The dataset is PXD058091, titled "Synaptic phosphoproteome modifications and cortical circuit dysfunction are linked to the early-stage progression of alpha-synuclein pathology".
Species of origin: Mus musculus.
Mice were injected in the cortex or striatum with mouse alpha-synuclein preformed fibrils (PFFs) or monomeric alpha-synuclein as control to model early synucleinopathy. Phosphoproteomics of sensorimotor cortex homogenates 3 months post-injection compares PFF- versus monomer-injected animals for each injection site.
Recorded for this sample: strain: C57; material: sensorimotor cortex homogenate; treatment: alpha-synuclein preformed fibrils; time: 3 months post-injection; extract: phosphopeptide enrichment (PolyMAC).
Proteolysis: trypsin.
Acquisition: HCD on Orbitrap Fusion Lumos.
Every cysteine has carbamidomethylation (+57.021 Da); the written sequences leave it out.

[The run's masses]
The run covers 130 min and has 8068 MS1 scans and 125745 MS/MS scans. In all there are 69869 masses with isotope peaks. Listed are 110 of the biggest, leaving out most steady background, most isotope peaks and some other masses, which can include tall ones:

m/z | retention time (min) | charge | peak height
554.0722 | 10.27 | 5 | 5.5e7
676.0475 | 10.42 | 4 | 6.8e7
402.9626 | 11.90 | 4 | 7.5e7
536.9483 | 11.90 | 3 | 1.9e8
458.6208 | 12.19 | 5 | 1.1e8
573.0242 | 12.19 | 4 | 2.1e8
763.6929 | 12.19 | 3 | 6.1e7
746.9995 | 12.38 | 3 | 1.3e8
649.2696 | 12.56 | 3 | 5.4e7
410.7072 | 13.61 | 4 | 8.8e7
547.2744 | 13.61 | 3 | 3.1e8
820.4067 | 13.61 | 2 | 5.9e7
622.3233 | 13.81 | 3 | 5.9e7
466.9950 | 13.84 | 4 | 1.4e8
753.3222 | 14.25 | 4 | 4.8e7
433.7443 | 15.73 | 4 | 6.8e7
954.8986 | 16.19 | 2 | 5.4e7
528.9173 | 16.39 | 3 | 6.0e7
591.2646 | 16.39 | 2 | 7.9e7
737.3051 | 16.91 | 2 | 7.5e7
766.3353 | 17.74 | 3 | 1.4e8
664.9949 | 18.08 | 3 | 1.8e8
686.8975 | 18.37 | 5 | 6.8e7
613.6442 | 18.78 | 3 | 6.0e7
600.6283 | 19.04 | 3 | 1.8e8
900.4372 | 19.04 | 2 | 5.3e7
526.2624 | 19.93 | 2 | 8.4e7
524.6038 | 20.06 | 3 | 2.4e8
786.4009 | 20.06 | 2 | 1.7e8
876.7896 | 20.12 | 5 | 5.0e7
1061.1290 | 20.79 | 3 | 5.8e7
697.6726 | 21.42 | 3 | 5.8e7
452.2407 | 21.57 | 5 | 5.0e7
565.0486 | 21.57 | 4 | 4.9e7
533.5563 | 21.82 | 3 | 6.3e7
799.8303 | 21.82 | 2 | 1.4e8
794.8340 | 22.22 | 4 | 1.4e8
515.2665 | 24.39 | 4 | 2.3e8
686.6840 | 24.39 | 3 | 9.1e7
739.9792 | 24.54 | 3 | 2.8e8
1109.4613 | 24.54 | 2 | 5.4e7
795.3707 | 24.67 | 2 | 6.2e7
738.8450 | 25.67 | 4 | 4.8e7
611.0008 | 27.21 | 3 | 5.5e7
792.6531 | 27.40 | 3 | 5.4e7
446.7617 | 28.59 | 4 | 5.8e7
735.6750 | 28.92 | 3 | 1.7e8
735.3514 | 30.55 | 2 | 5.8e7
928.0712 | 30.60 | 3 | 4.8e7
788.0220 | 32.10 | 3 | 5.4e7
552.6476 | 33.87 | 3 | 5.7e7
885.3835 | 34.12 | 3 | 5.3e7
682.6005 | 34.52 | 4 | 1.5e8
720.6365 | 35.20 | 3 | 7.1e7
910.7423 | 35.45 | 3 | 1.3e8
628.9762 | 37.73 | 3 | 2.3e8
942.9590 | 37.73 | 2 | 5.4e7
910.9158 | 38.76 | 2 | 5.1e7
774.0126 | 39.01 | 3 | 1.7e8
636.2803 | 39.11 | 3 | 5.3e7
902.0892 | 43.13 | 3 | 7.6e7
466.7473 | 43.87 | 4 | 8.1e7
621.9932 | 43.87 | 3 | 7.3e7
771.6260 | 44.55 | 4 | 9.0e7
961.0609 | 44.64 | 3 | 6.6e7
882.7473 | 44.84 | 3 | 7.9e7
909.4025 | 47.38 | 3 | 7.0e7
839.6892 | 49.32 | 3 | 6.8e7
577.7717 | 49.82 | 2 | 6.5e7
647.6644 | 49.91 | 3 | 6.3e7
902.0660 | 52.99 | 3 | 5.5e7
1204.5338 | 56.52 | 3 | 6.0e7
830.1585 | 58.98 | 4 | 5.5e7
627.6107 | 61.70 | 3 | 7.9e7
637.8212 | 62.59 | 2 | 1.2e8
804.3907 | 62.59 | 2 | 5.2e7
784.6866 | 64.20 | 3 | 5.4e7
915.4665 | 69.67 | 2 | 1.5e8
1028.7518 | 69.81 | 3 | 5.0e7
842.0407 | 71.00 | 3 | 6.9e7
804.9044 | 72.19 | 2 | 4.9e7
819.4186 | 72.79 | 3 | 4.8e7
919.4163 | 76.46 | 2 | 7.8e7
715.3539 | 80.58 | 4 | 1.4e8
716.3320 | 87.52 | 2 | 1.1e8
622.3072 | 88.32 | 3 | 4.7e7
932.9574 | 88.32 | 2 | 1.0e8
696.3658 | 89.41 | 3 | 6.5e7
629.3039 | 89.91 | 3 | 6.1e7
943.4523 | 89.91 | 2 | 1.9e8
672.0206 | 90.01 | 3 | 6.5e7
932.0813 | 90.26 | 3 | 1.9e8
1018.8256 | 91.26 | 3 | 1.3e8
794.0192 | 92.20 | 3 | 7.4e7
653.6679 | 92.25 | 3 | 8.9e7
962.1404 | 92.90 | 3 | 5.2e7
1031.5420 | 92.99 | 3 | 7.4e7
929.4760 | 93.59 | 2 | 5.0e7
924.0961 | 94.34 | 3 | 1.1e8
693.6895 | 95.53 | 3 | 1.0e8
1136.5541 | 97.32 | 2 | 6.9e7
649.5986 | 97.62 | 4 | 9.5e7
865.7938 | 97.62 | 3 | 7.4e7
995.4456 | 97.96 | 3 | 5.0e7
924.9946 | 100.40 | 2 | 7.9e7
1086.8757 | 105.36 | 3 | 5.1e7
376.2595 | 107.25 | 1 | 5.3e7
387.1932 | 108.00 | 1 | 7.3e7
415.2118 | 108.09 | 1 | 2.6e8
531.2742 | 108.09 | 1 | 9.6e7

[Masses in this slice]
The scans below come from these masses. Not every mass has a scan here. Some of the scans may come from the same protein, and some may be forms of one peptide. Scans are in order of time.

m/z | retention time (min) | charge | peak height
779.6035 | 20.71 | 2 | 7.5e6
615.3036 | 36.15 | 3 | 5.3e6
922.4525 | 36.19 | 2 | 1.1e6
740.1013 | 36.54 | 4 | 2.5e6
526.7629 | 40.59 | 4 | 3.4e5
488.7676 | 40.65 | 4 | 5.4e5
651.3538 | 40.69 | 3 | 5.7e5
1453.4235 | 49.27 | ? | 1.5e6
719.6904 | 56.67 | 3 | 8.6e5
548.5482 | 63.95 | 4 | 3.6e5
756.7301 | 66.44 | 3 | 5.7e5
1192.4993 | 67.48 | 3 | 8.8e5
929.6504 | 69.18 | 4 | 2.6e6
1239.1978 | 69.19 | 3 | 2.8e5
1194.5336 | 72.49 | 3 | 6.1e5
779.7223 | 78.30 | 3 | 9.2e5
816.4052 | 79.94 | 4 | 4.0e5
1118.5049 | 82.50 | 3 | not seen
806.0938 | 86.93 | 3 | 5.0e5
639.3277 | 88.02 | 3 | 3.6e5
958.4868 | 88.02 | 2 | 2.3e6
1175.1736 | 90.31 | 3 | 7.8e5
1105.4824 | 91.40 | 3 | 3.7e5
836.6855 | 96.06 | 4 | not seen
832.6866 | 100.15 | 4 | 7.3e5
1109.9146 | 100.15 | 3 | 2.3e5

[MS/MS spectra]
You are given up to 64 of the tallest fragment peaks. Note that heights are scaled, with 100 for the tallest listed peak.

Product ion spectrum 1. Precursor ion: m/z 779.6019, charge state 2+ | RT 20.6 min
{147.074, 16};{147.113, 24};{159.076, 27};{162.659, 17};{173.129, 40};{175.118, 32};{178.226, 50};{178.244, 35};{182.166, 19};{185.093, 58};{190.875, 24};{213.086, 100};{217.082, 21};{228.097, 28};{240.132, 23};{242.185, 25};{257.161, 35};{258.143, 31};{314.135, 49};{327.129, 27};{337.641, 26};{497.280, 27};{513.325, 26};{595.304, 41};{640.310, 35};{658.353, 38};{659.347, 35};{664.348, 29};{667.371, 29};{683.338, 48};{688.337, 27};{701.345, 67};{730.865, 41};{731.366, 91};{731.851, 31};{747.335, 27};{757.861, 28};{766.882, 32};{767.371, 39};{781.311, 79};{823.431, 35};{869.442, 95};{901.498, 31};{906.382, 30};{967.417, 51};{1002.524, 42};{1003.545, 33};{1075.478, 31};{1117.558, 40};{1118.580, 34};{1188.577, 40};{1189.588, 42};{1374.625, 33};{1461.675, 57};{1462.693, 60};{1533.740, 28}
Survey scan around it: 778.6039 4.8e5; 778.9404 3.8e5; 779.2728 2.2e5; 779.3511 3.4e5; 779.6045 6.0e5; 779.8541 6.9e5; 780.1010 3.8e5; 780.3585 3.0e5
Fragment matches: nothing assigned
Plausible peptides: unknown

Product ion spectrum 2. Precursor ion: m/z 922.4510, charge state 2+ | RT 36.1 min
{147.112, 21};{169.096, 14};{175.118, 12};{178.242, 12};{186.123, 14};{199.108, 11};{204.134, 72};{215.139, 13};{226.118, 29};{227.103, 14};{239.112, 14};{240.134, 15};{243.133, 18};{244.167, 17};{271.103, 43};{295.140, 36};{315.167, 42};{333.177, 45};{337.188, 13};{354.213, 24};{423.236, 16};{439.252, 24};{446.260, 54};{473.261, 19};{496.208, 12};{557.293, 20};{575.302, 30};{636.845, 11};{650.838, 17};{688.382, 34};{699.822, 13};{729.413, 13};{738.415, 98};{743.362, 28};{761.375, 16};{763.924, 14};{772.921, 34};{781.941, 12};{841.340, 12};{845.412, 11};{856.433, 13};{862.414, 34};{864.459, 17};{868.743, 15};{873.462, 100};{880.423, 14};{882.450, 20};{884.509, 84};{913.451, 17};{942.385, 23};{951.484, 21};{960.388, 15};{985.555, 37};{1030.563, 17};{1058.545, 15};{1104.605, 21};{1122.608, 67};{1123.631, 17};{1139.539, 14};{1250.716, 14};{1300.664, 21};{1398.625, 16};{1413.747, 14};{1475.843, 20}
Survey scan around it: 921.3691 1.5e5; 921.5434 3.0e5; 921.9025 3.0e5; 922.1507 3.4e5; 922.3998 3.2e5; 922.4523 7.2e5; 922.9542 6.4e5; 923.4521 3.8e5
Fragment matches: 147.112 [y1] | 186.123 [y2-H2O] | 199.108 [internal TP] | 204.134 [y2] | 215.139 [internal LE-CO] | 226.118 [internal PQ] | 239.112 [internal HT] | 243.133 [internal LE] | 271.103 [b3-H3PO4] | 315.167 [y3-H2O] | 333.177 [y3] | 354.213 [internal PQK] | 439.252 [internal PVLE] | 446.260 [y4] | 557.293 [y5-H2O] | 575.302 [y5] | 650.838 [b12-H3PO4²⁺] | 688.382 [y6] | 699.822 [b12²⁺] | 729.413 [y13-H2O²⁺] | 738.415 [y13²⁺] | 761.375 [b7-H3PO4] | 772.921 [y14-H3PO4²⁺] | 841.340 [b7-H2O] | 862.414 [b8-H3PO4] | 873.462 [parent-H3PO4²⁺] | 884.509 [y8] | 913.451 [parent-H2O²⁺] | 942.385 [b8-H2O] | 960.388 [b8] | 985.555 [y9] | 1058.545 [b10-H3PO4] | 1104.605 [y10-H2O] | 1122.608 [y10] | 1250.716 [y11] | 1300.664 [b12-H3PO4] | 1398.625 [b12] | 1413.747 [b13-H3PO4]
Plausible peptides: {"SNS[+79.9663]PQKHTPVLELEGK": "98%"}

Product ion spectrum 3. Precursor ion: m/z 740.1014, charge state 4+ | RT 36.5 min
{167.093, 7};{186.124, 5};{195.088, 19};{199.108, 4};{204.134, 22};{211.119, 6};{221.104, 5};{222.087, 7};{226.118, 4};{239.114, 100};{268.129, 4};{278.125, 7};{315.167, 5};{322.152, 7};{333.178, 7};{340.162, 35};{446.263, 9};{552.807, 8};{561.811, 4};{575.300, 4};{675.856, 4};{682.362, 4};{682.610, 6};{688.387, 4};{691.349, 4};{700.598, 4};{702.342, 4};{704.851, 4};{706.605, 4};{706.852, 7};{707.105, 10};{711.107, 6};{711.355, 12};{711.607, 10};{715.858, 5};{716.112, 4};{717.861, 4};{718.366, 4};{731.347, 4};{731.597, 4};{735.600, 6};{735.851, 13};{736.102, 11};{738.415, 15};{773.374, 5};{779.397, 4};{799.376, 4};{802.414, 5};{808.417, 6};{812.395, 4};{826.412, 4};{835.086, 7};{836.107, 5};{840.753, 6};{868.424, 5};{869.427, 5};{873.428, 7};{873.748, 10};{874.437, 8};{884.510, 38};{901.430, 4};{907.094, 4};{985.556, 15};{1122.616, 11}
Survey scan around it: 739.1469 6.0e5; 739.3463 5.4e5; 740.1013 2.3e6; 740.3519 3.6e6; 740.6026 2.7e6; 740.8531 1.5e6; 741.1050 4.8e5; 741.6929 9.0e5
Fragment matches: 167.093 [y3²⁺] | 186.124 [y2-H2O] | 199.108 [internal TP] | 204.134 [y2] | 211.119 [a2] | 221.104 [b2-H2O] | 226.118 [internal PQ] | 239.114 [b2] | 315.167 [y3-H2O] | 322.152 [b3-H2O] | 333.178 [y3] | 340.162 [b3] | 446.263 [y4] | 552.807 [y10-H2O²⁺] | 561.811 [y10²⁺] | 575.300 [y5] | 688.387 [y6] | 735.600 [parent-H2O⁴⁺] | 735.851 [parent-NH3⁴⁺] | 736.102 [parent-NH3⁴⁺ M+1] | 738.415 [y13²⁺] | 884.510 [y8] | 907.094 [y24³⁺] | 985.556 [y9] | 1122.616 [y10]
Plausible peptides: {"THTPS[+79.9663]PTSPKSNS[+79.9663]PQKHTPVLELEGK": "25%", "THTPSPTS[+79.9663]PKSNS[+79.9663]PQKHTPVLELEGK": "25%", "THTPS[+79.9663]PTS[+79.9663]PKSNSPQKHTPVLELEGK": "15%", "THTPSPTSPKS[+79.9663]NS[+79.9663]PQKHTPVLELEGK": "5%"}
The site of the modification is ambiguous.

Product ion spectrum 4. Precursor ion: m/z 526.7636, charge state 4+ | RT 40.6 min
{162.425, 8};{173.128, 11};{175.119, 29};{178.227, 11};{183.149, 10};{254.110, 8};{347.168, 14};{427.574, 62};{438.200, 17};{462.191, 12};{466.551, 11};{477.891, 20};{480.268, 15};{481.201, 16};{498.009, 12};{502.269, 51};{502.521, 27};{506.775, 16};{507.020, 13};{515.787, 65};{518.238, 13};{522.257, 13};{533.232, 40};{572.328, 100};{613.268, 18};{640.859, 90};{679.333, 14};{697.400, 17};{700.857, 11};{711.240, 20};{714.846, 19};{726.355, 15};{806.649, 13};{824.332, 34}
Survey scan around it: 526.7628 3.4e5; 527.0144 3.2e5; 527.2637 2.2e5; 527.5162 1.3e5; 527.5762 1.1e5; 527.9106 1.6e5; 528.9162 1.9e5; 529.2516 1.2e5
Fragment matches: 175.119 [y1] | 427.574 [y11³⁺] | 480.268 [y8²⁺] | 481.201 [b8²⁺] | 502.269 [parent-H3PO4⁴⁺] | 502.521 [parent-H3PO4⁴⁺ M+1] | 515.787 [y9²⁺] | 522.257 [parent-H2O⁴⁺] | 572.328 [y10²⁺] | 613.268 [b6-H3PO4] | 640.859 [y11²⁺] | 697.400 [y12²⁺] | 726.355 [b7-H3PO4] | 824.332 [b7]
Plausible peptides: {"SRS[+79.9663]DNALHLASEREVIAR": "50%", "S[+79.9663]RSDNALHLASEREVIAR": "35%"}
The site of the modification is ambiguous.

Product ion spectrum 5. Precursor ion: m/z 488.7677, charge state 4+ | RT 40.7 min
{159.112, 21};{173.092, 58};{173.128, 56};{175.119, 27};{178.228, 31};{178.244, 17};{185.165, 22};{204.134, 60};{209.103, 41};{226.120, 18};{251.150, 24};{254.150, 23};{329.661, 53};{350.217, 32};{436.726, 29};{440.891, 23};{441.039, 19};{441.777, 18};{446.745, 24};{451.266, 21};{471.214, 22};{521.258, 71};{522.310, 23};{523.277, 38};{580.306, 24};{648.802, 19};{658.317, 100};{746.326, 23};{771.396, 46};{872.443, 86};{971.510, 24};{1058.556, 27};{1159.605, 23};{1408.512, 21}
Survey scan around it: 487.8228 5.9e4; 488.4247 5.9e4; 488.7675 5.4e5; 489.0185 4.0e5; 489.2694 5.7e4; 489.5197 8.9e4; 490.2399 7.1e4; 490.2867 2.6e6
Fragment matches: 173.092 [b2] | 204.134 [y2] | 209.103 [y4-NH3²⁺] | 251.150 [internal IH] | 254.150 [b3-H2O] | 329.661 [y6²⁺] | 350.217 [internal VIH] | 436.726 [y8²⁺] | 451.266 [internal TVIH] | 521.258 [y5] | 522.310 [b5] | 523.277 [y15³⁺] | 580.306 [y11²⁺] | 658.317 [y6] | 771.396 [y7] | 872.443 [y8] | 971.510 [y9] | 1058.556 [y10] | 1159.605 [y11]
Plausible peptides: {"ATVIHATVTSVTLHSTEGK": "99%"}

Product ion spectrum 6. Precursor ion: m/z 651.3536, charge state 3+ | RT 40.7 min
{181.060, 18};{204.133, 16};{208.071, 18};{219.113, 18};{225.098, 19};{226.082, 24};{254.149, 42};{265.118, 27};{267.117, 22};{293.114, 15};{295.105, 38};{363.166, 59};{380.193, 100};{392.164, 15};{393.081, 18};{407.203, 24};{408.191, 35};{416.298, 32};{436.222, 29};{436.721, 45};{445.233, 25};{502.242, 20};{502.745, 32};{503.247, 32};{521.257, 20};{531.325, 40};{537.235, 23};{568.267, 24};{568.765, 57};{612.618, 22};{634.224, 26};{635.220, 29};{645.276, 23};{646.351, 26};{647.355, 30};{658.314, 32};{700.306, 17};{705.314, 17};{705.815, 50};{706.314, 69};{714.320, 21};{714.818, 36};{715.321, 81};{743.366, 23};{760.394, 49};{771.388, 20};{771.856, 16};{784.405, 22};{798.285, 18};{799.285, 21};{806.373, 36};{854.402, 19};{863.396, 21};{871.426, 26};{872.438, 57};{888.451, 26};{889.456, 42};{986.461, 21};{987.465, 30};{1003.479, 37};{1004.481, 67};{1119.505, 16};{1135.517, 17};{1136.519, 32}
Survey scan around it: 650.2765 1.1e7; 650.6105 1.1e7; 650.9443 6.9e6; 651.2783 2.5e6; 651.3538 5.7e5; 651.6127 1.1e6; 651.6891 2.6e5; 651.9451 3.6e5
Same neutral mass as scan 5, in a different charge state and at about the same time. Recurring here: that scan's y2, y5, y6, y7, y8 and y8²⁺.
Fragment matches: 204.133 [y2] | 254.149 [b3-H2O] | 436.721 [y8²⁺] | 503.247 [y5-H2O] | 521.257 [y5] | 658.314 [y6] | 771.388 [y7] | 784.405 [y15²⁺] | 872.438 [y8]
Plausible peptides: {"ATVIHATVTSVTLHSTEGK": "90%"}

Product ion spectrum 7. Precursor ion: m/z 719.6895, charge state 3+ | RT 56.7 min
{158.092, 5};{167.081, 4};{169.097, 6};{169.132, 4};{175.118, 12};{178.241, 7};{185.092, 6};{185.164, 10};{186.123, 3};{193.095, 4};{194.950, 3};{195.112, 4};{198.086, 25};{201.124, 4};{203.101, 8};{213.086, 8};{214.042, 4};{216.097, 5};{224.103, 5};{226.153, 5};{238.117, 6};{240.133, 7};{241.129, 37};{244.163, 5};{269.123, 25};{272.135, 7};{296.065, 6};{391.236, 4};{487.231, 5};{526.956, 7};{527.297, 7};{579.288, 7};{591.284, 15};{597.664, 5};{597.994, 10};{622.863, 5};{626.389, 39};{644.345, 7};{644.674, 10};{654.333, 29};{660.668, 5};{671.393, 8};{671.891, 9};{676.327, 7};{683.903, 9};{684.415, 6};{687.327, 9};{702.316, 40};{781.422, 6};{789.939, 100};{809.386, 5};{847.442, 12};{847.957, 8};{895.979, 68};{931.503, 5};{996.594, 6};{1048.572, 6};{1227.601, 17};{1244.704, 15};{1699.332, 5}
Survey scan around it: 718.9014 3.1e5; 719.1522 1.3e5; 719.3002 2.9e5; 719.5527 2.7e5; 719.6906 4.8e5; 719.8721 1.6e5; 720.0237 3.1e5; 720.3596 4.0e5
Fragment matches: 158.092 [y1-NH3] | 169.097 [internal AP] | 175.118 [y1] | 185.092 [internal PD-CO] | 198.086 [b3-H3PO4] | 213.086 [internal PD] | 226.153 [internal KP] | 269.123 [b4-H3PO4] | 296.065 [b3] | 626.389 [y10²⁺] | 683.903 [y11²⁺] | 781.422 [y13-NH3²⁺] | 789.939 [y13²⁺] | 847.442 [y14²⁺] | 895.979 [y15²⁺] | 931.503 [y16²⁺] | 996.594 [y8]
Plausible peptides: {"GAS[+79.9663]APDPDDVRPLKPCLLR": "90%"}

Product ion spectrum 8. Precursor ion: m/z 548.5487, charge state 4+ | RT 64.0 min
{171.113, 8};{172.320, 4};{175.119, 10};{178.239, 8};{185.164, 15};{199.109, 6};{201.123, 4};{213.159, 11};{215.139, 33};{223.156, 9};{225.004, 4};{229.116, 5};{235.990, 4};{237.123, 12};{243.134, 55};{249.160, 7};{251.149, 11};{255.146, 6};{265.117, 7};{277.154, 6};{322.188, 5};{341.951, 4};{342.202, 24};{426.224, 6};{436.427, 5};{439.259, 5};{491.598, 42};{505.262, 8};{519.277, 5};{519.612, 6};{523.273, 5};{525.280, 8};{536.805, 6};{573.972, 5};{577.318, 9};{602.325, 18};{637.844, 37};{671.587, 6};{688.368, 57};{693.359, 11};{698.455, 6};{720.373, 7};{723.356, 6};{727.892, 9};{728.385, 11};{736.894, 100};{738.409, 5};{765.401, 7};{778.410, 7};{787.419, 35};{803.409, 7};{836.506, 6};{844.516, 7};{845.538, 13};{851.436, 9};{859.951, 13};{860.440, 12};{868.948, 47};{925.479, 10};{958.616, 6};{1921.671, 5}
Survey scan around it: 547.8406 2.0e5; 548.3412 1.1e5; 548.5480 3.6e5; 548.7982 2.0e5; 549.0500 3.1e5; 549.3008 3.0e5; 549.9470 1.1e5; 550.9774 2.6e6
Fragment matches: 171.113 [internal TP-CO] | 175.119 [y1] | 185.164 [internal VL-CO] | 199.109 [internal TP] | 201.123 [internal EV-CO] | 213.159 [internal VL] | 215.139 [a2] | 229.116 [internal EV] | 237.123 [internal YT-CO] | 243.134 [b2] | 249.160 [internal LY-CO] | 255.146 [y2-NH3] | 265.117 [internal YT] | 277.154 [internal LY] | 342.202 [b3] | 491.598 [y13³⁺] | 505.262 [internal EVLY] | 525.280 [y14³⁺] | 536.805 [y9²⁺] | 577.318 [y5] | 602.325 [y10²⁺] | 637.844 [y11²⁺] | 688.368 [y12²⁺] | 693.359 [y18³⁺] | 727.892 [y13-H2O²⁺] | 728.385 [y13-NH3²⁺] | 736.894 [y13²⁺] | 778.410 [y14-H2O²⁺] | 787.419 [y14²⁺] | 803.409 [y7] | 859.951 [y15-H2O²⁺] | 860.440 [y15-NH3²⁺] | 868.948 [y15²⁺] | 925.479 [y16²⁺]
Plausible peptides: {"IEVLYTPTAMIRPEPAHPR": "99%"}

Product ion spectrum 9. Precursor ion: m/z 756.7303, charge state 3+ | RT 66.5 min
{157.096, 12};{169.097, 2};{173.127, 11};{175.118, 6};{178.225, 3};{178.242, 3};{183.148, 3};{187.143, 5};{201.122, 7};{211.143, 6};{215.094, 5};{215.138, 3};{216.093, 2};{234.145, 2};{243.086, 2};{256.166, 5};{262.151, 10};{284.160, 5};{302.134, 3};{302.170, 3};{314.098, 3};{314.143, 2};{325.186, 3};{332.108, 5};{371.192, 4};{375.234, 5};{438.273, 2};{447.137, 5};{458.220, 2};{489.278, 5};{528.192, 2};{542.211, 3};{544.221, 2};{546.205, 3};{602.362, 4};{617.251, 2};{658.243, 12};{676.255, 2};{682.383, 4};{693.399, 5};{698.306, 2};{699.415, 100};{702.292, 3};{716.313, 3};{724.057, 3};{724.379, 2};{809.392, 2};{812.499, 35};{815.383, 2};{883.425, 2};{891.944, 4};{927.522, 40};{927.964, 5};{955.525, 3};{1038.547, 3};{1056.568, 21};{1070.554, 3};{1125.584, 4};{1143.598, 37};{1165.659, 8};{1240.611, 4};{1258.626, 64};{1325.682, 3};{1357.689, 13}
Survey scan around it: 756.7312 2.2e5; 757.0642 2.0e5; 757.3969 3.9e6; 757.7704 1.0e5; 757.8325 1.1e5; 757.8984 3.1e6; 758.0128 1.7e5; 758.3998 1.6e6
Fragment matches: 173.127 [a2] | 201.122 [b2] | 234.145 [y2] | 284.160 [b3-H2O] | 302.170 [b3] | 693.399 [y6] | 883.425 [y15-NH3²⁺] | 891.944 [y15²⁺] | 955.525 [y8] | 1165.659 [y10] | 1325.682 [y11]
Plausible peptides: {"SITIANQTNCPLYVTKVMSK": "90%"}

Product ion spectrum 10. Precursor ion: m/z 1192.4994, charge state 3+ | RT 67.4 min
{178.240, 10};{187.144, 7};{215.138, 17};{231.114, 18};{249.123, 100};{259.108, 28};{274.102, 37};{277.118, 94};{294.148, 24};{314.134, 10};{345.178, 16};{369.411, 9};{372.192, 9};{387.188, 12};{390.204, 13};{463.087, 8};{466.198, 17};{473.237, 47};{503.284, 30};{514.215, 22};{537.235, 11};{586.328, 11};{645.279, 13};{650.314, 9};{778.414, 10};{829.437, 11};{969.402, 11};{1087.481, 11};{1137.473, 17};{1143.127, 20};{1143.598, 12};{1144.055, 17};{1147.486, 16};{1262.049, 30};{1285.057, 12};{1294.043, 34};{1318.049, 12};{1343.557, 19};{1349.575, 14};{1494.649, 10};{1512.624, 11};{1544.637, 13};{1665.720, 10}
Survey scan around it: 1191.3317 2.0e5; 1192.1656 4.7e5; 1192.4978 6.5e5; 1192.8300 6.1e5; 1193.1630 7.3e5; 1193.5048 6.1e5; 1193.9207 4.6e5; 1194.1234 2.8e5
Fragment matches: 187.144 [internal IT-CO] | 215.138 [internal IT] | 249.123 [a2] | 259.108 [b2-H2O] | 274.102 [internal TGD] | 277.118 [b2] | 294.148 [y2] | 314.134 [internal PTD] | 345.178 [y3-CH4SO] | 372.192 [b3-H2O] | 387.188 [internal ITGD] | 390.204 [b3] | 466.198 [y4] | 473.237 [b4-H2O] | 514.215 [internal PTDAE] | 537.235 [y5] | 650.314 [y6] | 778.414 [y7] | 829.437 [y8-CH4SO] | 1137.473 [y20-H3PO4²⁺] | 1294.043 [y23-H3PO4²⁺] | 1544.637 [y28-H3PO4²⁺]
Plausible peptides: {"EFITGDVEPTDAESAWHS[+79.9663]ENEEEDKLAGDM[+15.9949]K": "50%", "EFITGDVEPTDAES[+79.9663]AWHSENEEEDKLAGDM[+15.9949]K": "30%", "EFITGDVEPT[+79.9663]DAESAWHSENEEEDKLAGDM[+15.9949]K": "5%"}
The site of the modification is ambiguous.

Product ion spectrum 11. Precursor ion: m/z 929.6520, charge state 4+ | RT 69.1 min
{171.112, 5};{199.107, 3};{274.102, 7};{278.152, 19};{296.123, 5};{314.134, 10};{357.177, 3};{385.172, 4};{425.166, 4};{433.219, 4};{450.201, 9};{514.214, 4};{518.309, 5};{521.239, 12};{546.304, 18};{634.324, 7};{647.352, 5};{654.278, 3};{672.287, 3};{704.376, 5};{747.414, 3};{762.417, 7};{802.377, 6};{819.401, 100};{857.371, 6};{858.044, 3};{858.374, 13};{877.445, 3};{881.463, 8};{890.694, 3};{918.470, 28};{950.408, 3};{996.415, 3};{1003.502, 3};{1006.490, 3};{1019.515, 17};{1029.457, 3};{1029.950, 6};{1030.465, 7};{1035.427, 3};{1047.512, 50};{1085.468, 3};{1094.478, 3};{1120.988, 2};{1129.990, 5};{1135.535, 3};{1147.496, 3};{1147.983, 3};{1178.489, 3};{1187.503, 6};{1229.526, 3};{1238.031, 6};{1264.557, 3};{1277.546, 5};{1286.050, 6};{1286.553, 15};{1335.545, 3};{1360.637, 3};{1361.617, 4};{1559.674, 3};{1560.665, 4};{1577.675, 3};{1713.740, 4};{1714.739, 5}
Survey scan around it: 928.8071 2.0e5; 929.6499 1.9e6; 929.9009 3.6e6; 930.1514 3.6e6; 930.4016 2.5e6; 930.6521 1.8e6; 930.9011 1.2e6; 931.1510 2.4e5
Fragment matches: 171.112 [internal PT-CO] | 199.107 [internal PT] | 274.102 [internal TGD] | 278.152 [y2] | 296.123 [internal PTD-H2O] | 314.134 [internal PTD] | 357.177 [internal LAGD] | 385.172 [internal PTDA] | 433.219 [b3] | 450.201 [y4] | 514.214 [internal PTDAE] | 518.309 [a4] | 521.239 [y5] | 546.304 [b4] | 634.324 [y6] | 647.352 [b5] | 704.376 [b6] | 762.417 [y7] | 802.377 [b7-NH3] | 819.401 [b7] | 857.371 [y15-H3PO4²⁺] | 877.445 [y8] | 918.470 [b8] | 950.408 [y16-H3PO4²⁺] | 1006.490 [y9] | 1019.515 [a9] | 1029.457 [y18-H3PO4²⁺] | 1029.950 [y18-H3PO4²⁺ M+1] | 1047.512 [b9] | 1135.535 [y10] | 1178.489 [y20²⁺] | 1286.050 [y23-H3PO4²⁺] | 1286.553 [y23-H3PO4²⁺ M+1] | 1360.637 [b12] | 1713.740 [y15-H3PO4] | 1714.739 [y15-H3PO4 M+1]
Plausible peptides: {"REFITGDVEPTDAESAWHS[+79.9663]ENEEEDKLAGDMK": "95%"}

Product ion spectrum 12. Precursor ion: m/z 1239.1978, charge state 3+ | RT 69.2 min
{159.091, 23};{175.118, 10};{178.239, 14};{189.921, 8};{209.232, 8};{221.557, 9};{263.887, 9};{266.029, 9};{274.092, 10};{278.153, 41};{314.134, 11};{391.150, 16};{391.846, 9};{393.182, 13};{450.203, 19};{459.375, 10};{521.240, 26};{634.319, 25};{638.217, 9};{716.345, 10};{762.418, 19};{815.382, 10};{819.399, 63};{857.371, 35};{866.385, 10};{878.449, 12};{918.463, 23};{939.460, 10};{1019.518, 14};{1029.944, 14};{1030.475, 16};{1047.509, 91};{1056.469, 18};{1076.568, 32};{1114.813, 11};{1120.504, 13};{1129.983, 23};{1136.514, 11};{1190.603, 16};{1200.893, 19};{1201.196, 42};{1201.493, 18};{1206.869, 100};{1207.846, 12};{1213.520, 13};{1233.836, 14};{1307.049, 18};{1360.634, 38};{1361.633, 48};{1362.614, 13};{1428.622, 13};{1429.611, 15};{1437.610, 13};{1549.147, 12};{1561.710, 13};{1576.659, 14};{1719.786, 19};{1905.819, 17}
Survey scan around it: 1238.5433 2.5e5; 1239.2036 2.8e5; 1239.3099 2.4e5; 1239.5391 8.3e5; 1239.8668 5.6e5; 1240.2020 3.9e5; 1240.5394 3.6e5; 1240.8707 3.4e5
Same neutral mass as scan 11, at another charge and at about the same time. Shared peaks include that scan's b8, b9, b12, y2, y4, y5, y6 and y7.
Fragment matches: 159.091 [W immonium] | 278.153 [y2] | 314.134 [internal PTD] | 393.182 [y3] | 450.203 [y4] | 521.240 [y5] | 634.319 [y6] | 716.345 [b13²⁺] | 762.418 [y7] | 815.382 [b15-H2O²⁺] | 819.399 [b7] | 857.371 [y15-H3PO4²⁺] | 918.463 [b8] | 1019.518 [a9] | 1030.475 [b9-NH3] | 1047.509 [b9] | 1120.504 [b20-H3PO4²⁺] | 1360.634 [b12] | 1361.633 [b12 M+1] | 1428.622 [b25-H3PO4²⁺] | 1576.659 [y14-H3PO4]
Plausible peptides: {"REFITGDVEPTDAESAWHS[+79.9663]ENEEEDKLAGDMK": "70%", "REFITGDVEPTDAES[+79.9663]AWHSENEEEDKLAGDMK": "15%"}
The site of the modification is ambiguous.

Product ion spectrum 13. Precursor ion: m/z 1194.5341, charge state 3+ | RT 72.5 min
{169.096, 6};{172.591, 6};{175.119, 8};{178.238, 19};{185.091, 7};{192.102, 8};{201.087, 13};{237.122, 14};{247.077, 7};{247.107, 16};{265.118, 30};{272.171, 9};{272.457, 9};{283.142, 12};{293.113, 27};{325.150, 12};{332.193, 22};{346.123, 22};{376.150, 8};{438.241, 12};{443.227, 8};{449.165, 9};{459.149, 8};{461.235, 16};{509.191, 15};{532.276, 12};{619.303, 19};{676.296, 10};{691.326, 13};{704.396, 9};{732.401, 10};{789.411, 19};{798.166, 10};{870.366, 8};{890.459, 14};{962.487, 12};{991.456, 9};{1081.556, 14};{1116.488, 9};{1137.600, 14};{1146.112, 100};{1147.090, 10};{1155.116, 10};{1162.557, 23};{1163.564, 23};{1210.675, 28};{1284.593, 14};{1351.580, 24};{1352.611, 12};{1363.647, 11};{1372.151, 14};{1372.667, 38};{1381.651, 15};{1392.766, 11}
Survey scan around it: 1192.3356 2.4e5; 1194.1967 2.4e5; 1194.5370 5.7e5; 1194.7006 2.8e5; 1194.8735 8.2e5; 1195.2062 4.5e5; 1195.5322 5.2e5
Fragment matches: 237.122 [a2] | 247.107 [b2-H2O] | 265.118 [b2] | 332.193 [y4] | 346.123 [internal TED] | 376.150 [b3-H2O] | 443.227 [y5-H2O] | 461.235 [y5] | 509.191 [b4] | 532.276 [y6] | 619.303 [y7] | 789.411 [y9] | 890.459 [y10] | 1162.557 [y13] | 1163.564 [y13 M+1] | 1372.151 [y28-NH3²⁺]
Plausible peptides: {"YTEDMT[+79.9663]PTEQTPRGSMESLALSNATGLSAEGGAK at M+1": "25%", "YTEDMTPTEQT[+79.9663]PRGSMESLALSNATGLSAEGGAK at M+1": "25%", "YTEDMTPTEQTPRGSMES[+79.9663]LALSNATGLSAEGGAK at M+1": "15%", "YTEDMTPTEQTPRGS[+79.9663]MESLALSNATGLSAEGGAK at M+1": "10%"}
The site of the modification is ambiguous.

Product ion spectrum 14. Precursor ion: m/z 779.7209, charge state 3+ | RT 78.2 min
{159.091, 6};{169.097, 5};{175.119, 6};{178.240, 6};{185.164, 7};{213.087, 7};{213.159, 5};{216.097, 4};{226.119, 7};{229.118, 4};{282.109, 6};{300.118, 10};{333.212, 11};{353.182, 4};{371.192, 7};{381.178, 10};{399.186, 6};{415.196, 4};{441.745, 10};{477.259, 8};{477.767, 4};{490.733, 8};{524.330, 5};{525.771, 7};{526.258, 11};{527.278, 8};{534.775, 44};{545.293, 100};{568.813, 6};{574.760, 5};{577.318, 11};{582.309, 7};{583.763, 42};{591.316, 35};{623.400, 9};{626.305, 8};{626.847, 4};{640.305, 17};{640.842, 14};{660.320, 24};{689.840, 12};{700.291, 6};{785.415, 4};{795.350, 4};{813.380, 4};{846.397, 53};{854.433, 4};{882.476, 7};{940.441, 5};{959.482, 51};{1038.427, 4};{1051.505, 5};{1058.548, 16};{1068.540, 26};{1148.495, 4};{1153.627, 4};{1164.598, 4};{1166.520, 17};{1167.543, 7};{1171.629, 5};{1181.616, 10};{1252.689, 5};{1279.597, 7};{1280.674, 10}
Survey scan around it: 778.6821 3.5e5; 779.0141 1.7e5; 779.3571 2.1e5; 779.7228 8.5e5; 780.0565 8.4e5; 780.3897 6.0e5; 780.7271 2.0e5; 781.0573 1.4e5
Fragment matches: 159.091 [W immonium] | 169.097 [b2-NH3] | 185.164 [internal LV-CO] | 213.087 [internal DP] | 213.159 [internal LV] | 229.118 [internal DL] | 282.109 [internal PDS-H2O] | 300.118 [internal PDS] | 333.212 [y3] | 399.186 [internal PDSV] | 415.196 [y7-NH3²⁺] | 441.745 [b9-H3PO4²⁺] | 477.259 [b10-H3PO4²⁺] | 490.733 [b9²⁺] | 524.330 [b5-H3PO4] | 526.258 [b10²⁺] | 527.278 [y5-H2O] | 534.775 [b11-H3PO4²⁺] | 545.293 [y5] | 574.760 [b11-H2O²⁺] | 577.318 [y10-H2O²⁺] | 583.763 [b11²⁺] | 591.316 [b12-H3PO4²⁺] | 623.400 [b6-H3PO4] | 640.305 [b12²⁺] | 640.842 [b13-H3PO4²⁺] | 660.320 [y6] | 689.840 [b13²⁺] | 846.397 [y7] | 882.476 [b9-H3PO4] | 959.482 [y8] | 1051.505 [b10] | 1058.548 [y9] | 1068.540 [b11-H3PO4] | 1148.495 [b11-H2O] | 1153.627 [y10-H2O] | 1166.520 [b11] | 1171.629 [y10] | 1181.616 [b12-H3PO4] | 1279.597 [b12]
Plausible peptides: {"KGRIS[+79.9663]VGSDADLVIWDPDSVK": "75%", "KGRISVGS[+79.9663]DADLVIWDPDSVK": "20%"}
The site of the modification is ambiguous.

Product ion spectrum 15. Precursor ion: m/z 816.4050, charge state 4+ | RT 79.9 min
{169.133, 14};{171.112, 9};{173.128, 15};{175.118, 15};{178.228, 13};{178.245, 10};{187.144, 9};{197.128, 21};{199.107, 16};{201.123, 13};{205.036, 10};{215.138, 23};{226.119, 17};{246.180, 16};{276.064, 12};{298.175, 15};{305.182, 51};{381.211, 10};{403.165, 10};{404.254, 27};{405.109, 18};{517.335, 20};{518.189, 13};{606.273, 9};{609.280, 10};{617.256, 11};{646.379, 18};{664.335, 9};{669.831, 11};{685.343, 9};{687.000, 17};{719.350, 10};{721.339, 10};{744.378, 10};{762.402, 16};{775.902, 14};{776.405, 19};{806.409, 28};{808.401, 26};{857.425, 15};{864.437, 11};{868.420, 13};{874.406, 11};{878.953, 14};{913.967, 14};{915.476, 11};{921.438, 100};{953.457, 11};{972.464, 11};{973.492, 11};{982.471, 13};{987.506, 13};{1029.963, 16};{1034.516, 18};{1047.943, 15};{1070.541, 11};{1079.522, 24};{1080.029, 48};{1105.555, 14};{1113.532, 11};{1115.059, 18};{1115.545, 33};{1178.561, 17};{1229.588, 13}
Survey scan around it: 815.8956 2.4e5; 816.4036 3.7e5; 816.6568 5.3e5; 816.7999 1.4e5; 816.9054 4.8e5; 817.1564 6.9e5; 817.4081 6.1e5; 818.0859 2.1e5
Fragment matches: 169.133 [a2] | 171.112 [internal PT-CO] | 187.144 [internal TI-CO] | 197.128 [b2] | 199.107 [internal PT] | 201.123 [y2-NH3] | 215.138 [internal TI] | 276.064 [internal DC] | 298.175 [b3] | 305.182 [y3] | 403.165 [internal CEI] | 404.254 [y4] | 405.109 [internal DCE] | 517.335 [y5] | 518.189 [internal LDCE] | 646.379 [y6] | 719.350 [b13²⁺] | 775.902 [b14²⁺] | 776.405 [b14²⁺ M+1] | 806.409 [y7] | 857.425 [b15²⁺] | 913.967 [b16²⁺] | 921.438 [y8] | 1034.516 [y9] | 1070.541 [b19-H2O²⁺] | 1079.522 [b19²⁺] | 1080.029 [b19²⁺ M+1] | 1105.555 [y10] | 1115.059 [b20²⁺]
Plausible peptides: {"VPTISINKTEGCHLYLSEDALDCEIVSAK": "99%"}

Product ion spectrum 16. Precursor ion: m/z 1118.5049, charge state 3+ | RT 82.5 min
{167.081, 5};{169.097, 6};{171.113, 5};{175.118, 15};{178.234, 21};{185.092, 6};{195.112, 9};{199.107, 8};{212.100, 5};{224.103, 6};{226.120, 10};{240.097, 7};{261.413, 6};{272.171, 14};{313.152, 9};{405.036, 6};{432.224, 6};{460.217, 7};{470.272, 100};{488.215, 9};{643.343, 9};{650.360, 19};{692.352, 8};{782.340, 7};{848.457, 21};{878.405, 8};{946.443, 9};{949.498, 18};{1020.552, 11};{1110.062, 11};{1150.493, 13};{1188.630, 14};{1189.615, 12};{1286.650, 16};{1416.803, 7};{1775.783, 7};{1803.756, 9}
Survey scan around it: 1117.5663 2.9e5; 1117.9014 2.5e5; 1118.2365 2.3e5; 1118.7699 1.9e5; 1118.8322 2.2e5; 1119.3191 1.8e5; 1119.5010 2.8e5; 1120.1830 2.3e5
Fragment matches: 167.081 [b2-H2O] | 169.097 [internal PA] | 171.113 [internal TP-CO] | 175.118 [y1] | 185.092 [b2] | 195.112 [internal PP] | 199.107 [internal TP] | 224.103 [b3-H2O] | 226.120 [internal PGA] | 313.152 [b4] | 432.224 [a5] | 460.217 [b5] | 470.272 [y4] | 488.215 [internal PGAFD] | 643.343 [y13-H3PO4²⁺] | 650.360 [y6-H3PO4] | 848.457 [y8-H3PO4] | 946.443 [y8] | 949.498 [y9-H3PO4] | 1020.552 [y10-H3PO4] | 1150.493 [b13] | 1188.630 [y12-H3PO4] | 1775.783 [b20-H3PO4]
Plausible peptides: {"SPGAFDMSGVGGSLAESVGS[+79.9663]PPPAATPTPT[+79.9663]PPTR": "55%", "SPGAFDMSGVGGSLAES[+79.9663]VGSPPPAATPTPT[+79.9663]PPTR": "10%", "SPGAFDMSGVGGSLAESVGS[+79.9663]PPPAATPT[+79.9663]PTPPTR": "10%", "SPGAFDMS[+79.9663]GVGGSLAESVGSPPPAATPTPT[+79.9663]PPTR": "5%"}
The site of the modification is ambiguous.

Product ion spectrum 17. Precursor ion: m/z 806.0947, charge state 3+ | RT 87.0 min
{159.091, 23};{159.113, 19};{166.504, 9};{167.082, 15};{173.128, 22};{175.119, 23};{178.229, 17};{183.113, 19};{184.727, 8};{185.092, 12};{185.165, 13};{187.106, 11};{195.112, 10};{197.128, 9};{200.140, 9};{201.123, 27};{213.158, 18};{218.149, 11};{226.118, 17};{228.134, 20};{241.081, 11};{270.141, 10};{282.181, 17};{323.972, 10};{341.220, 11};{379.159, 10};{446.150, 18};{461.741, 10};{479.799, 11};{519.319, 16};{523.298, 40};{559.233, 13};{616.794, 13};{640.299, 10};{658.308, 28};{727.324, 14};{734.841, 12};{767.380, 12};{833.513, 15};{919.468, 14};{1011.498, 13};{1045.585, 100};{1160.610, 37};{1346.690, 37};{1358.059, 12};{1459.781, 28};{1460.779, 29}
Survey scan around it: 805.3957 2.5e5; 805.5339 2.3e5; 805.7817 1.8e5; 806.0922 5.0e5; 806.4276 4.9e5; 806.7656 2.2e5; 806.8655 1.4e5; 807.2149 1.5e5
Fragment matches: 159.091 [W immonium] | 159.113 [internal SV-CO] | 173.128 [a2] | 183.113 [b2-H2O] | 185.165 [internal LV-CO] | 187.106 [internal SV] | 200.140 [y2-H2O] | 201.123 [b2] | 213.158 [internal LV] | 218.149 [y2] | 282.181 [b3-H2O] | 519.319 [y5] | 523.298 [y10²⁺] | 727.324 [b8-H2O] | 833.513 [y8] | 1045.585 [y10] | 1160.610 [y11] | 1346.690 [y12] | 1459.781 [y13] | 1460.779 [y13 M+1]
Plausible peptides: {"ISVGSDADLVIWDPDSVKTISAK": "90%"}

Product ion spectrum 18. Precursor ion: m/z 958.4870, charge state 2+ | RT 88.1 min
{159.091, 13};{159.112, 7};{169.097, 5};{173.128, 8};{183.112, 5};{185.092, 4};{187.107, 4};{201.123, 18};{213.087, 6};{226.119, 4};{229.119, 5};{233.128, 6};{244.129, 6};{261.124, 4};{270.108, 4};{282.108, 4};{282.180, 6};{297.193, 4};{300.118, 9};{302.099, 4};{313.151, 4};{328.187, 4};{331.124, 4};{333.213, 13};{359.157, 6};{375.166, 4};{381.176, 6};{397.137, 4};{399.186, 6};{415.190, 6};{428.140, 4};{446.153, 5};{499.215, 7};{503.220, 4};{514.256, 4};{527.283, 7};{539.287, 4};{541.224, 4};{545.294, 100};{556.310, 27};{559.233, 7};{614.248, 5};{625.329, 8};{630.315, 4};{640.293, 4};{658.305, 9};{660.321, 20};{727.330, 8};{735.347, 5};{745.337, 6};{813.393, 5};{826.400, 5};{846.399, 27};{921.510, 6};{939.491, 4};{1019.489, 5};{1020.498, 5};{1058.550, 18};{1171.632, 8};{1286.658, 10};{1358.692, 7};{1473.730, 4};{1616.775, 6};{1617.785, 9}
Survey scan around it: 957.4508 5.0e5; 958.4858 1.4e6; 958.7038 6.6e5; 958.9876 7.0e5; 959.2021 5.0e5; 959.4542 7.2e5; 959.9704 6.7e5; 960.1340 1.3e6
Against scan 17, the neutral mass is about 500.30 Da lighter. Recurring here: that scan's b2. Shifted by that mass: scan 17's y8 to 333.213 (y3 here), y10 to 545.294 (y5 here), y11 to 660.321 (y6 here), y12 to 846.399 (y7 here).
Fragment matches: 159.091 [W immonium] | 159.112 [internal SV-CO] | 169.097 [internal SV-H2O] | 173.128 [a2] | 183.112 [b2-H2O] | 185.092 [internal DP-CO] | 187.107 [internal SV] | 201.123 [b2] | 213.087 [internal DP] | 226.119 [internal SVG-H2O] | 229.119 [internal DL] | 244.129 [internal SVG] | 282.108 [internal PDS-H2O] | 282.180 [b3-H2O] | 300.118 [internal PDS] | 302.099 [internal DAD] | 328.187 [internal DLV] | 331.124 [internal GSDA] | 333.213 [y3] | 359.157 [internal VGSD] | 399.186 [internal PDSV] | 527.283 [y5-H2O] | 545.294 [y5] | 630.315 [b7] | 660.321 [y6] | 727.330 [b8-H2O] | 745.337 [b8] | 846.399 [y7] | 939.491 [b10-H2O] | 1058.550 [y9] | 1171.632 [y10] | 1286.658 [y11] | 1616.775 [y15] | 1617.785 [y15 M+1]
Plausible peptides: {"ISVGSDADLVIWDPDSVK": "99%"}

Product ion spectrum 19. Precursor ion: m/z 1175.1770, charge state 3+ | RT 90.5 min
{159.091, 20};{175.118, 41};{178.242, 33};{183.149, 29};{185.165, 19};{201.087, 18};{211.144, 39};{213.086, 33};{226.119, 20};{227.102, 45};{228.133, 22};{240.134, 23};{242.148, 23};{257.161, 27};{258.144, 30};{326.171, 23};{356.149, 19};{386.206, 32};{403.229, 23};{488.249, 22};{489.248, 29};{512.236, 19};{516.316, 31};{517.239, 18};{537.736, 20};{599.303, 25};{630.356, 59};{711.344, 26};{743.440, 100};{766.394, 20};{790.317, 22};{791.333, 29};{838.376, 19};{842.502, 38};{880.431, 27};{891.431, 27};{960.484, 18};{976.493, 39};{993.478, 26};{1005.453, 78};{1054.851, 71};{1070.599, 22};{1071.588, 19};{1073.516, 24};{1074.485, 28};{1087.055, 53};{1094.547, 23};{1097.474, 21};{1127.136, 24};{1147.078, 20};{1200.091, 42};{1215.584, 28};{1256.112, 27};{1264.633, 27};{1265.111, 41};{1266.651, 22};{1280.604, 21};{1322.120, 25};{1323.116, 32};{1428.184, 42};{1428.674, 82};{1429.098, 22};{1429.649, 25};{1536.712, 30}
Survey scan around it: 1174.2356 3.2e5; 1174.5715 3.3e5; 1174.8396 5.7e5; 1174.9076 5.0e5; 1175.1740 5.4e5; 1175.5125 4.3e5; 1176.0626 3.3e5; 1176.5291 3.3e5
Fragment matches: 257.161 [y2-H2O] | 258.144 [y2-NH3] | 326.171 [internal PDL] | 386.206 [y3-NH3] | 403.229 [y3] | 512.236 [internal PDLGE] | 516.316 [y4] | 630.356 [y5] | 743.440 [y6] | 842.502 [y7] | 1005.453 [b9] | 1215.584 [b11]
Plausible peptides: {"KSPDLGEYDPLTQADS[+79.9663]DES[+79.9663]EDDLVLNLQQK at M+1": "45%", "KSPDLGEYDPLT[+79.9663]QADSDES[+79.9663]EDDLVLNLQQK at M+1": "30%", "KSPDLGEYDPLT[+79.9663]QADS[+79.9663]DESEDDLVLNLQQK at M+1": "15%"}
The site of the modification is ambiguous.

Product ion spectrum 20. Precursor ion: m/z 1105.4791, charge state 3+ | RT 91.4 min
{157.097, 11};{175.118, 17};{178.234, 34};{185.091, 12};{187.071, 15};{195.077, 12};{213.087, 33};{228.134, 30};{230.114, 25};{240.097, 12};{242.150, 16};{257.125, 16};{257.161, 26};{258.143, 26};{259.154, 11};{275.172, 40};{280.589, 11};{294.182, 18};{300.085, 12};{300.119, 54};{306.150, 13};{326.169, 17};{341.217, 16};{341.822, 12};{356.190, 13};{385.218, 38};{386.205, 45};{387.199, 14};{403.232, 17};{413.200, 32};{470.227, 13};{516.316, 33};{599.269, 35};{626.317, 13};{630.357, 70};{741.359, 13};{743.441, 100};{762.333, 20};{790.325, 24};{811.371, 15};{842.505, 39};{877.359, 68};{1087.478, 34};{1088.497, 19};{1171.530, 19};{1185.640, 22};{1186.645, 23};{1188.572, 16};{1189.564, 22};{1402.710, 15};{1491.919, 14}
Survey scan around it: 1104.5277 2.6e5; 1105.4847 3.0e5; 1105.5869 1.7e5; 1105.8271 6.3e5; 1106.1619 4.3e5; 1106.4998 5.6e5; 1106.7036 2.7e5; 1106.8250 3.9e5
Fragment matches: 157.097 [a2] | 185.091 [b2] | 187.071 [internal GE] | 213.087 [internal PD] | 228.134 [internal LN] | 230.114 [internal TQ] | 242.150 [internal LQ] | 257.125 [internal QQ] | 257.161 [y2-H2O] | 258.143 [y2-NH3] | 275.172 [y2] | 300.119 [b3] | 326.169 [internal PDL] | 341.217 [internal LNL] | 356.190 [internal NLQ] | 385.218 [y3-H2O] | 386.205 [y3-NH3] | 403.232 [y3] | 413.200 [b4] | 470.227 [b5] | 516.316 [y4] | 599.269 [b6] | 626.317 [internal PLTQAD] | 630.357 [y5] | 741.359 [y12²⁺] | 743.441 [y6] | 762.333 [b7] | 842.505 [y7] | 877.359 [b8] | 1087.478 [b10] | 1185.640 [y10] | 1186.645 [y10 M+1]
Plausible peptides: {"SPDLGEYDPLTQADSDES[+79.9663]EDDLVLNLQQK": "55%", "SPDLGEYDPLTQADS[+79.9663]DESEDDLVLNLQQK": "30%", "SPDLGEYDPLT[+79.9663]QADSDESEDDLVLNLQQK": "15%"}
The site of the modification is ambiguous.

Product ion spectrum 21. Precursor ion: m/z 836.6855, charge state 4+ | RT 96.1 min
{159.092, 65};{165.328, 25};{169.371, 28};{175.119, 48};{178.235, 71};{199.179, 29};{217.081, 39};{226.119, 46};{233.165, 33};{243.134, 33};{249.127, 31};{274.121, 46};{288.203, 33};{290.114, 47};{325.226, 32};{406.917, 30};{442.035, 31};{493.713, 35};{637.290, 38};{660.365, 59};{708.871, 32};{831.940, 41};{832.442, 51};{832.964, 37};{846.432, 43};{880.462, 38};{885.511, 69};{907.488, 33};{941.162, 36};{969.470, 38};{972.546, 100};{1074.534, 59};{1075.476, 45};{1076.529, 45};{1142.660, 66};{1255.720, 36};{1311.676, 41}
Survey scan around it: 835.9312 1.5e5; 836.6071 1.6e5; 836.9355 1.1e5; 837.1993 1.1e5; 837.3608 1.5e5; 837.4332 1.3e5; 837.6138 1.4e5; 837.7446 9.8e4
Fragment matches: 159.092 [W immonium] | 493.713 [b9-H2O²⁺] | 660.365 [y6] | 832.442 [parent-NH3⁴⁺] | 832.964 [y16-H2O²⁺] | 885.511 [y8] | 972.546 [y9] | 1075.476 [b10] | 1142.660 [y11] | 1255.720 [y12]
Plausible peptides: {"GSNM[+15.9949]FNHLSAVSESIAALGWIAVSPKPGPYVK": "60%"}

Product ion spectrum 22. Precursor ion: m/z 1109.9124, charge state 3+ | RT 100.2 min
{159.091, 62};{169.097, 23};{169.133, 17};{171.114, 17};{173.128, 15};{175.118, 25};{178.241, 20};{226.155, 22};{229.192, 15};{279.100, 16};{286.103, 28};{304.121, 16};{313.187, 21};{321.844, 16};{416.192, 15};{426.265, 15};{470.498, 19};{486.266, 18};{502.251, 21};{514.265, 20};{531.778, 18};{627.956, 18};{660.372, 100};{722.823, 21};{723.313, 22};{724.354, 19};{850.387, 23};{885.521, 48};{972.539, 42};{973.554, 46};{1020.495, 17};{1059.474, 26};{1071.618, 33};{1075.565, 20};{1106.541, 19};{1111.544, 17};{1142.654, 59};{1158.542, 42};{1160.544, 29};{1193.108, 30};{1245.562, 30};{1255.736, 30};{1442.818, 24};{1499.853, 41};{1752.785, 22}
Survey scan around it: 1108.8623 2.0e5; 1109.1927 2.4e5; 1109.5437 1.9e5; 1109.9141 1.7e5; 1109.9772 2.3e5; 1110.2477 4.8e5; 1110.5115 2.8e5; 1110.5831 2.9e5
Fragment matches: 159.091 [W immonium] | 171.114 [internal AV] | 226.155 [internal PK] | 313.187 [internal SPK] | 514.265 [internal PGPYV] | 660.372 [y6] | 722.823 [b14-NH3²⁺] | 850.387 [b17-NH3²⁺] | 885.521 [y8] | 972.539 [y9] | 1059.474 [b10] | 1071.618 [y10] | 1142.654 [y11] | 1158.542 [b11] | 1245.562 [b12] | 1255.736 [y12]
Plausible peptides: {"GSNMFNHLSAVSESIAALGWIAVSPKPGPYVK": "90%"}

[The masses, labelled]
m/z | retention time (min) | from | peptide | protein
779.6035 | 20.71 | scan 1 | not assigned | -
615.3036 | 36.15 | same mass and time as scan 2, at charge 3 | SNS[+79.9663]PQKHTPVLELEGK | Cap2
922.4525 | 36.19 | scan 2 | SNS[+79.9663]PQKHTPVLELEGK | Cap2
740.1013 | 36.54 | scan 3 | THTPS[+79.9663]PTSPKSNS[+79.9663]PQKHTPVLELEGK (only a guess) | Cap2, if the peptide is right
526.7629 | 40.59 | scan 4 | SRS[+79.9663]DNALHLASEREVIAR (site uncertain) | Prickle2
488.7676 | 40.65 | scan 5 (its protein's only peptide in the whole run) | ATVIHATVTSVTLHSTEGK | Pcyox1l (rests on one peptide)
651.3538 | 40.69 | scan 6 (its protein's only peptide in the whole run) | ATVIHATVTSVTLHSTEGK | Pcyox1l (rests on one peptide)
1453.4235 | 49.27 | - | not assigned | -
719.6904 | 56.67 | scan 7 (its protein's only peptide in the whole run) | GAS[+79.9663]APDPDDVRPLKPCLLR | Dffa (rests on one peptide)
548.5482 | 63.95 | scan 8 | IEVLYTPTAMIRPEPAHPR | Cadm3
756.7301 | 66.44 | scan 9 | SITIANQTNCPLYVTKVMSK | Dpysl2
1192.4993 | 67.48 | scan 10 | EFITGDVEPTDAESAWHS[+79.9663]ENEEEDKLAGDM[+15.9949]K (site uncertain) | Nap1l4
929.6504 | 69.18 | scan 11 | REFITGDVEPTDAESAWHS[+79.9663]ENEEEDKLAGDMK | Nap1l4
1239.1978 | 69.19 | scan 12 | REFITGDVEPTDAESAWHS[+79.9663]ENEEEDKLAGDMK (site uncertain) | Nap1l4
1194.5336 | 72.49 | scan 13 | YTEDMT[+79.9663]PTEQTPRGSMESLALSNATGLSAEGGAK at M+1 (only a guess) | Prickle2, if the peptide is right
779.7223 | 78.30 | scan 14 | KGRIS[+79.9663]VGSDADLVIWDPDSVK (site uncertain) | Dpysl2
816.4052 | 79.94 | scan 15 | VPTISINKTEGCHLYLSEDALDCEIVSAK | Cap2
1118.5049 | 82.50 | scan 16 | SPGAFDMSGVGGSLAESVGS[+79.9663]PPPAATPTPT[+79.9663]PPTR (uncertain) | Epn1, if the peptide is right
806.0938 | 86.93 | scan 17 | ISVGSDADLVIWDPDSVKTISAK | Dpysl2
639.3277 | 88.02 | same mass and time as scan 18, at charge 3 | ISVGSDADLVIWDPDSVK | Dpysl2
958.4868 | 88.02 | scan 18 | ISVGSDADLVIWDPDSVK | Dpysl2
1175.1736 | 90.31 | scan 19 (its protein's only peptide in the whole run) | KSPDLGEYDPLTQADS[+79.9663]DES[+79.9663]EDDLVLNLQQK at M+1 (site uncertain) | Fam234b (rests on one peptide)
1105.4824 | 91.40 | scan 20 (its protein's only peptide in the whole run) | SPDLGEYDPLTQADSDES[+79.9663]EDDLVLNLQQK (site uncertain) | Fam234b (rests on one peptide)
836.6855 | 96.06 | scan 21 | GSNM[+15.9949]FNHLSAVSESIAALGWIAVSPKPGPYVK (uncertain) | Cap2, if the peptide is right
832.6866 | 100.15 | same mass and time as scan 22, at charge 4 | GSNMFNHLSAVSESIAALGWIAVSPKPGPYVK | Cap2
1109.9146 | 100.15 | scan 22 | GSNMFNHLSAVSESIAALGWIAVSPKPGPYVK | Cap2

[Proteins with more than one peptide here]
- Scans 2, 15 and 22: 3 peptides of Adenylyl cyclase-associated protein 2 (Cap2, Q9CYT6). These scans cover residues 126-157, 314-329 and 407-435 of its 476 residues. Scans 3 and 21 may belong here too.
- Scans 9, 14, 17 and 18: 4 peptides of Dihydropyrimidinase-related protein 2 (Dpysl2, O08553). These scans cover residues 239-258 and 398-423 of its 572 residues.
- Scans 10, 11 and 12: 2 peptides of Nucleosome assembly protein 1-like 4 (Nap1l4, Q78ZA7). These scans cover residues 107-138 of its 375 residues.
- Scans 19 and 20: 2 peptides of Protein FAM234B (Fam234b, Q8BYI8). These scans cover residues 15-44 of its 624 residues.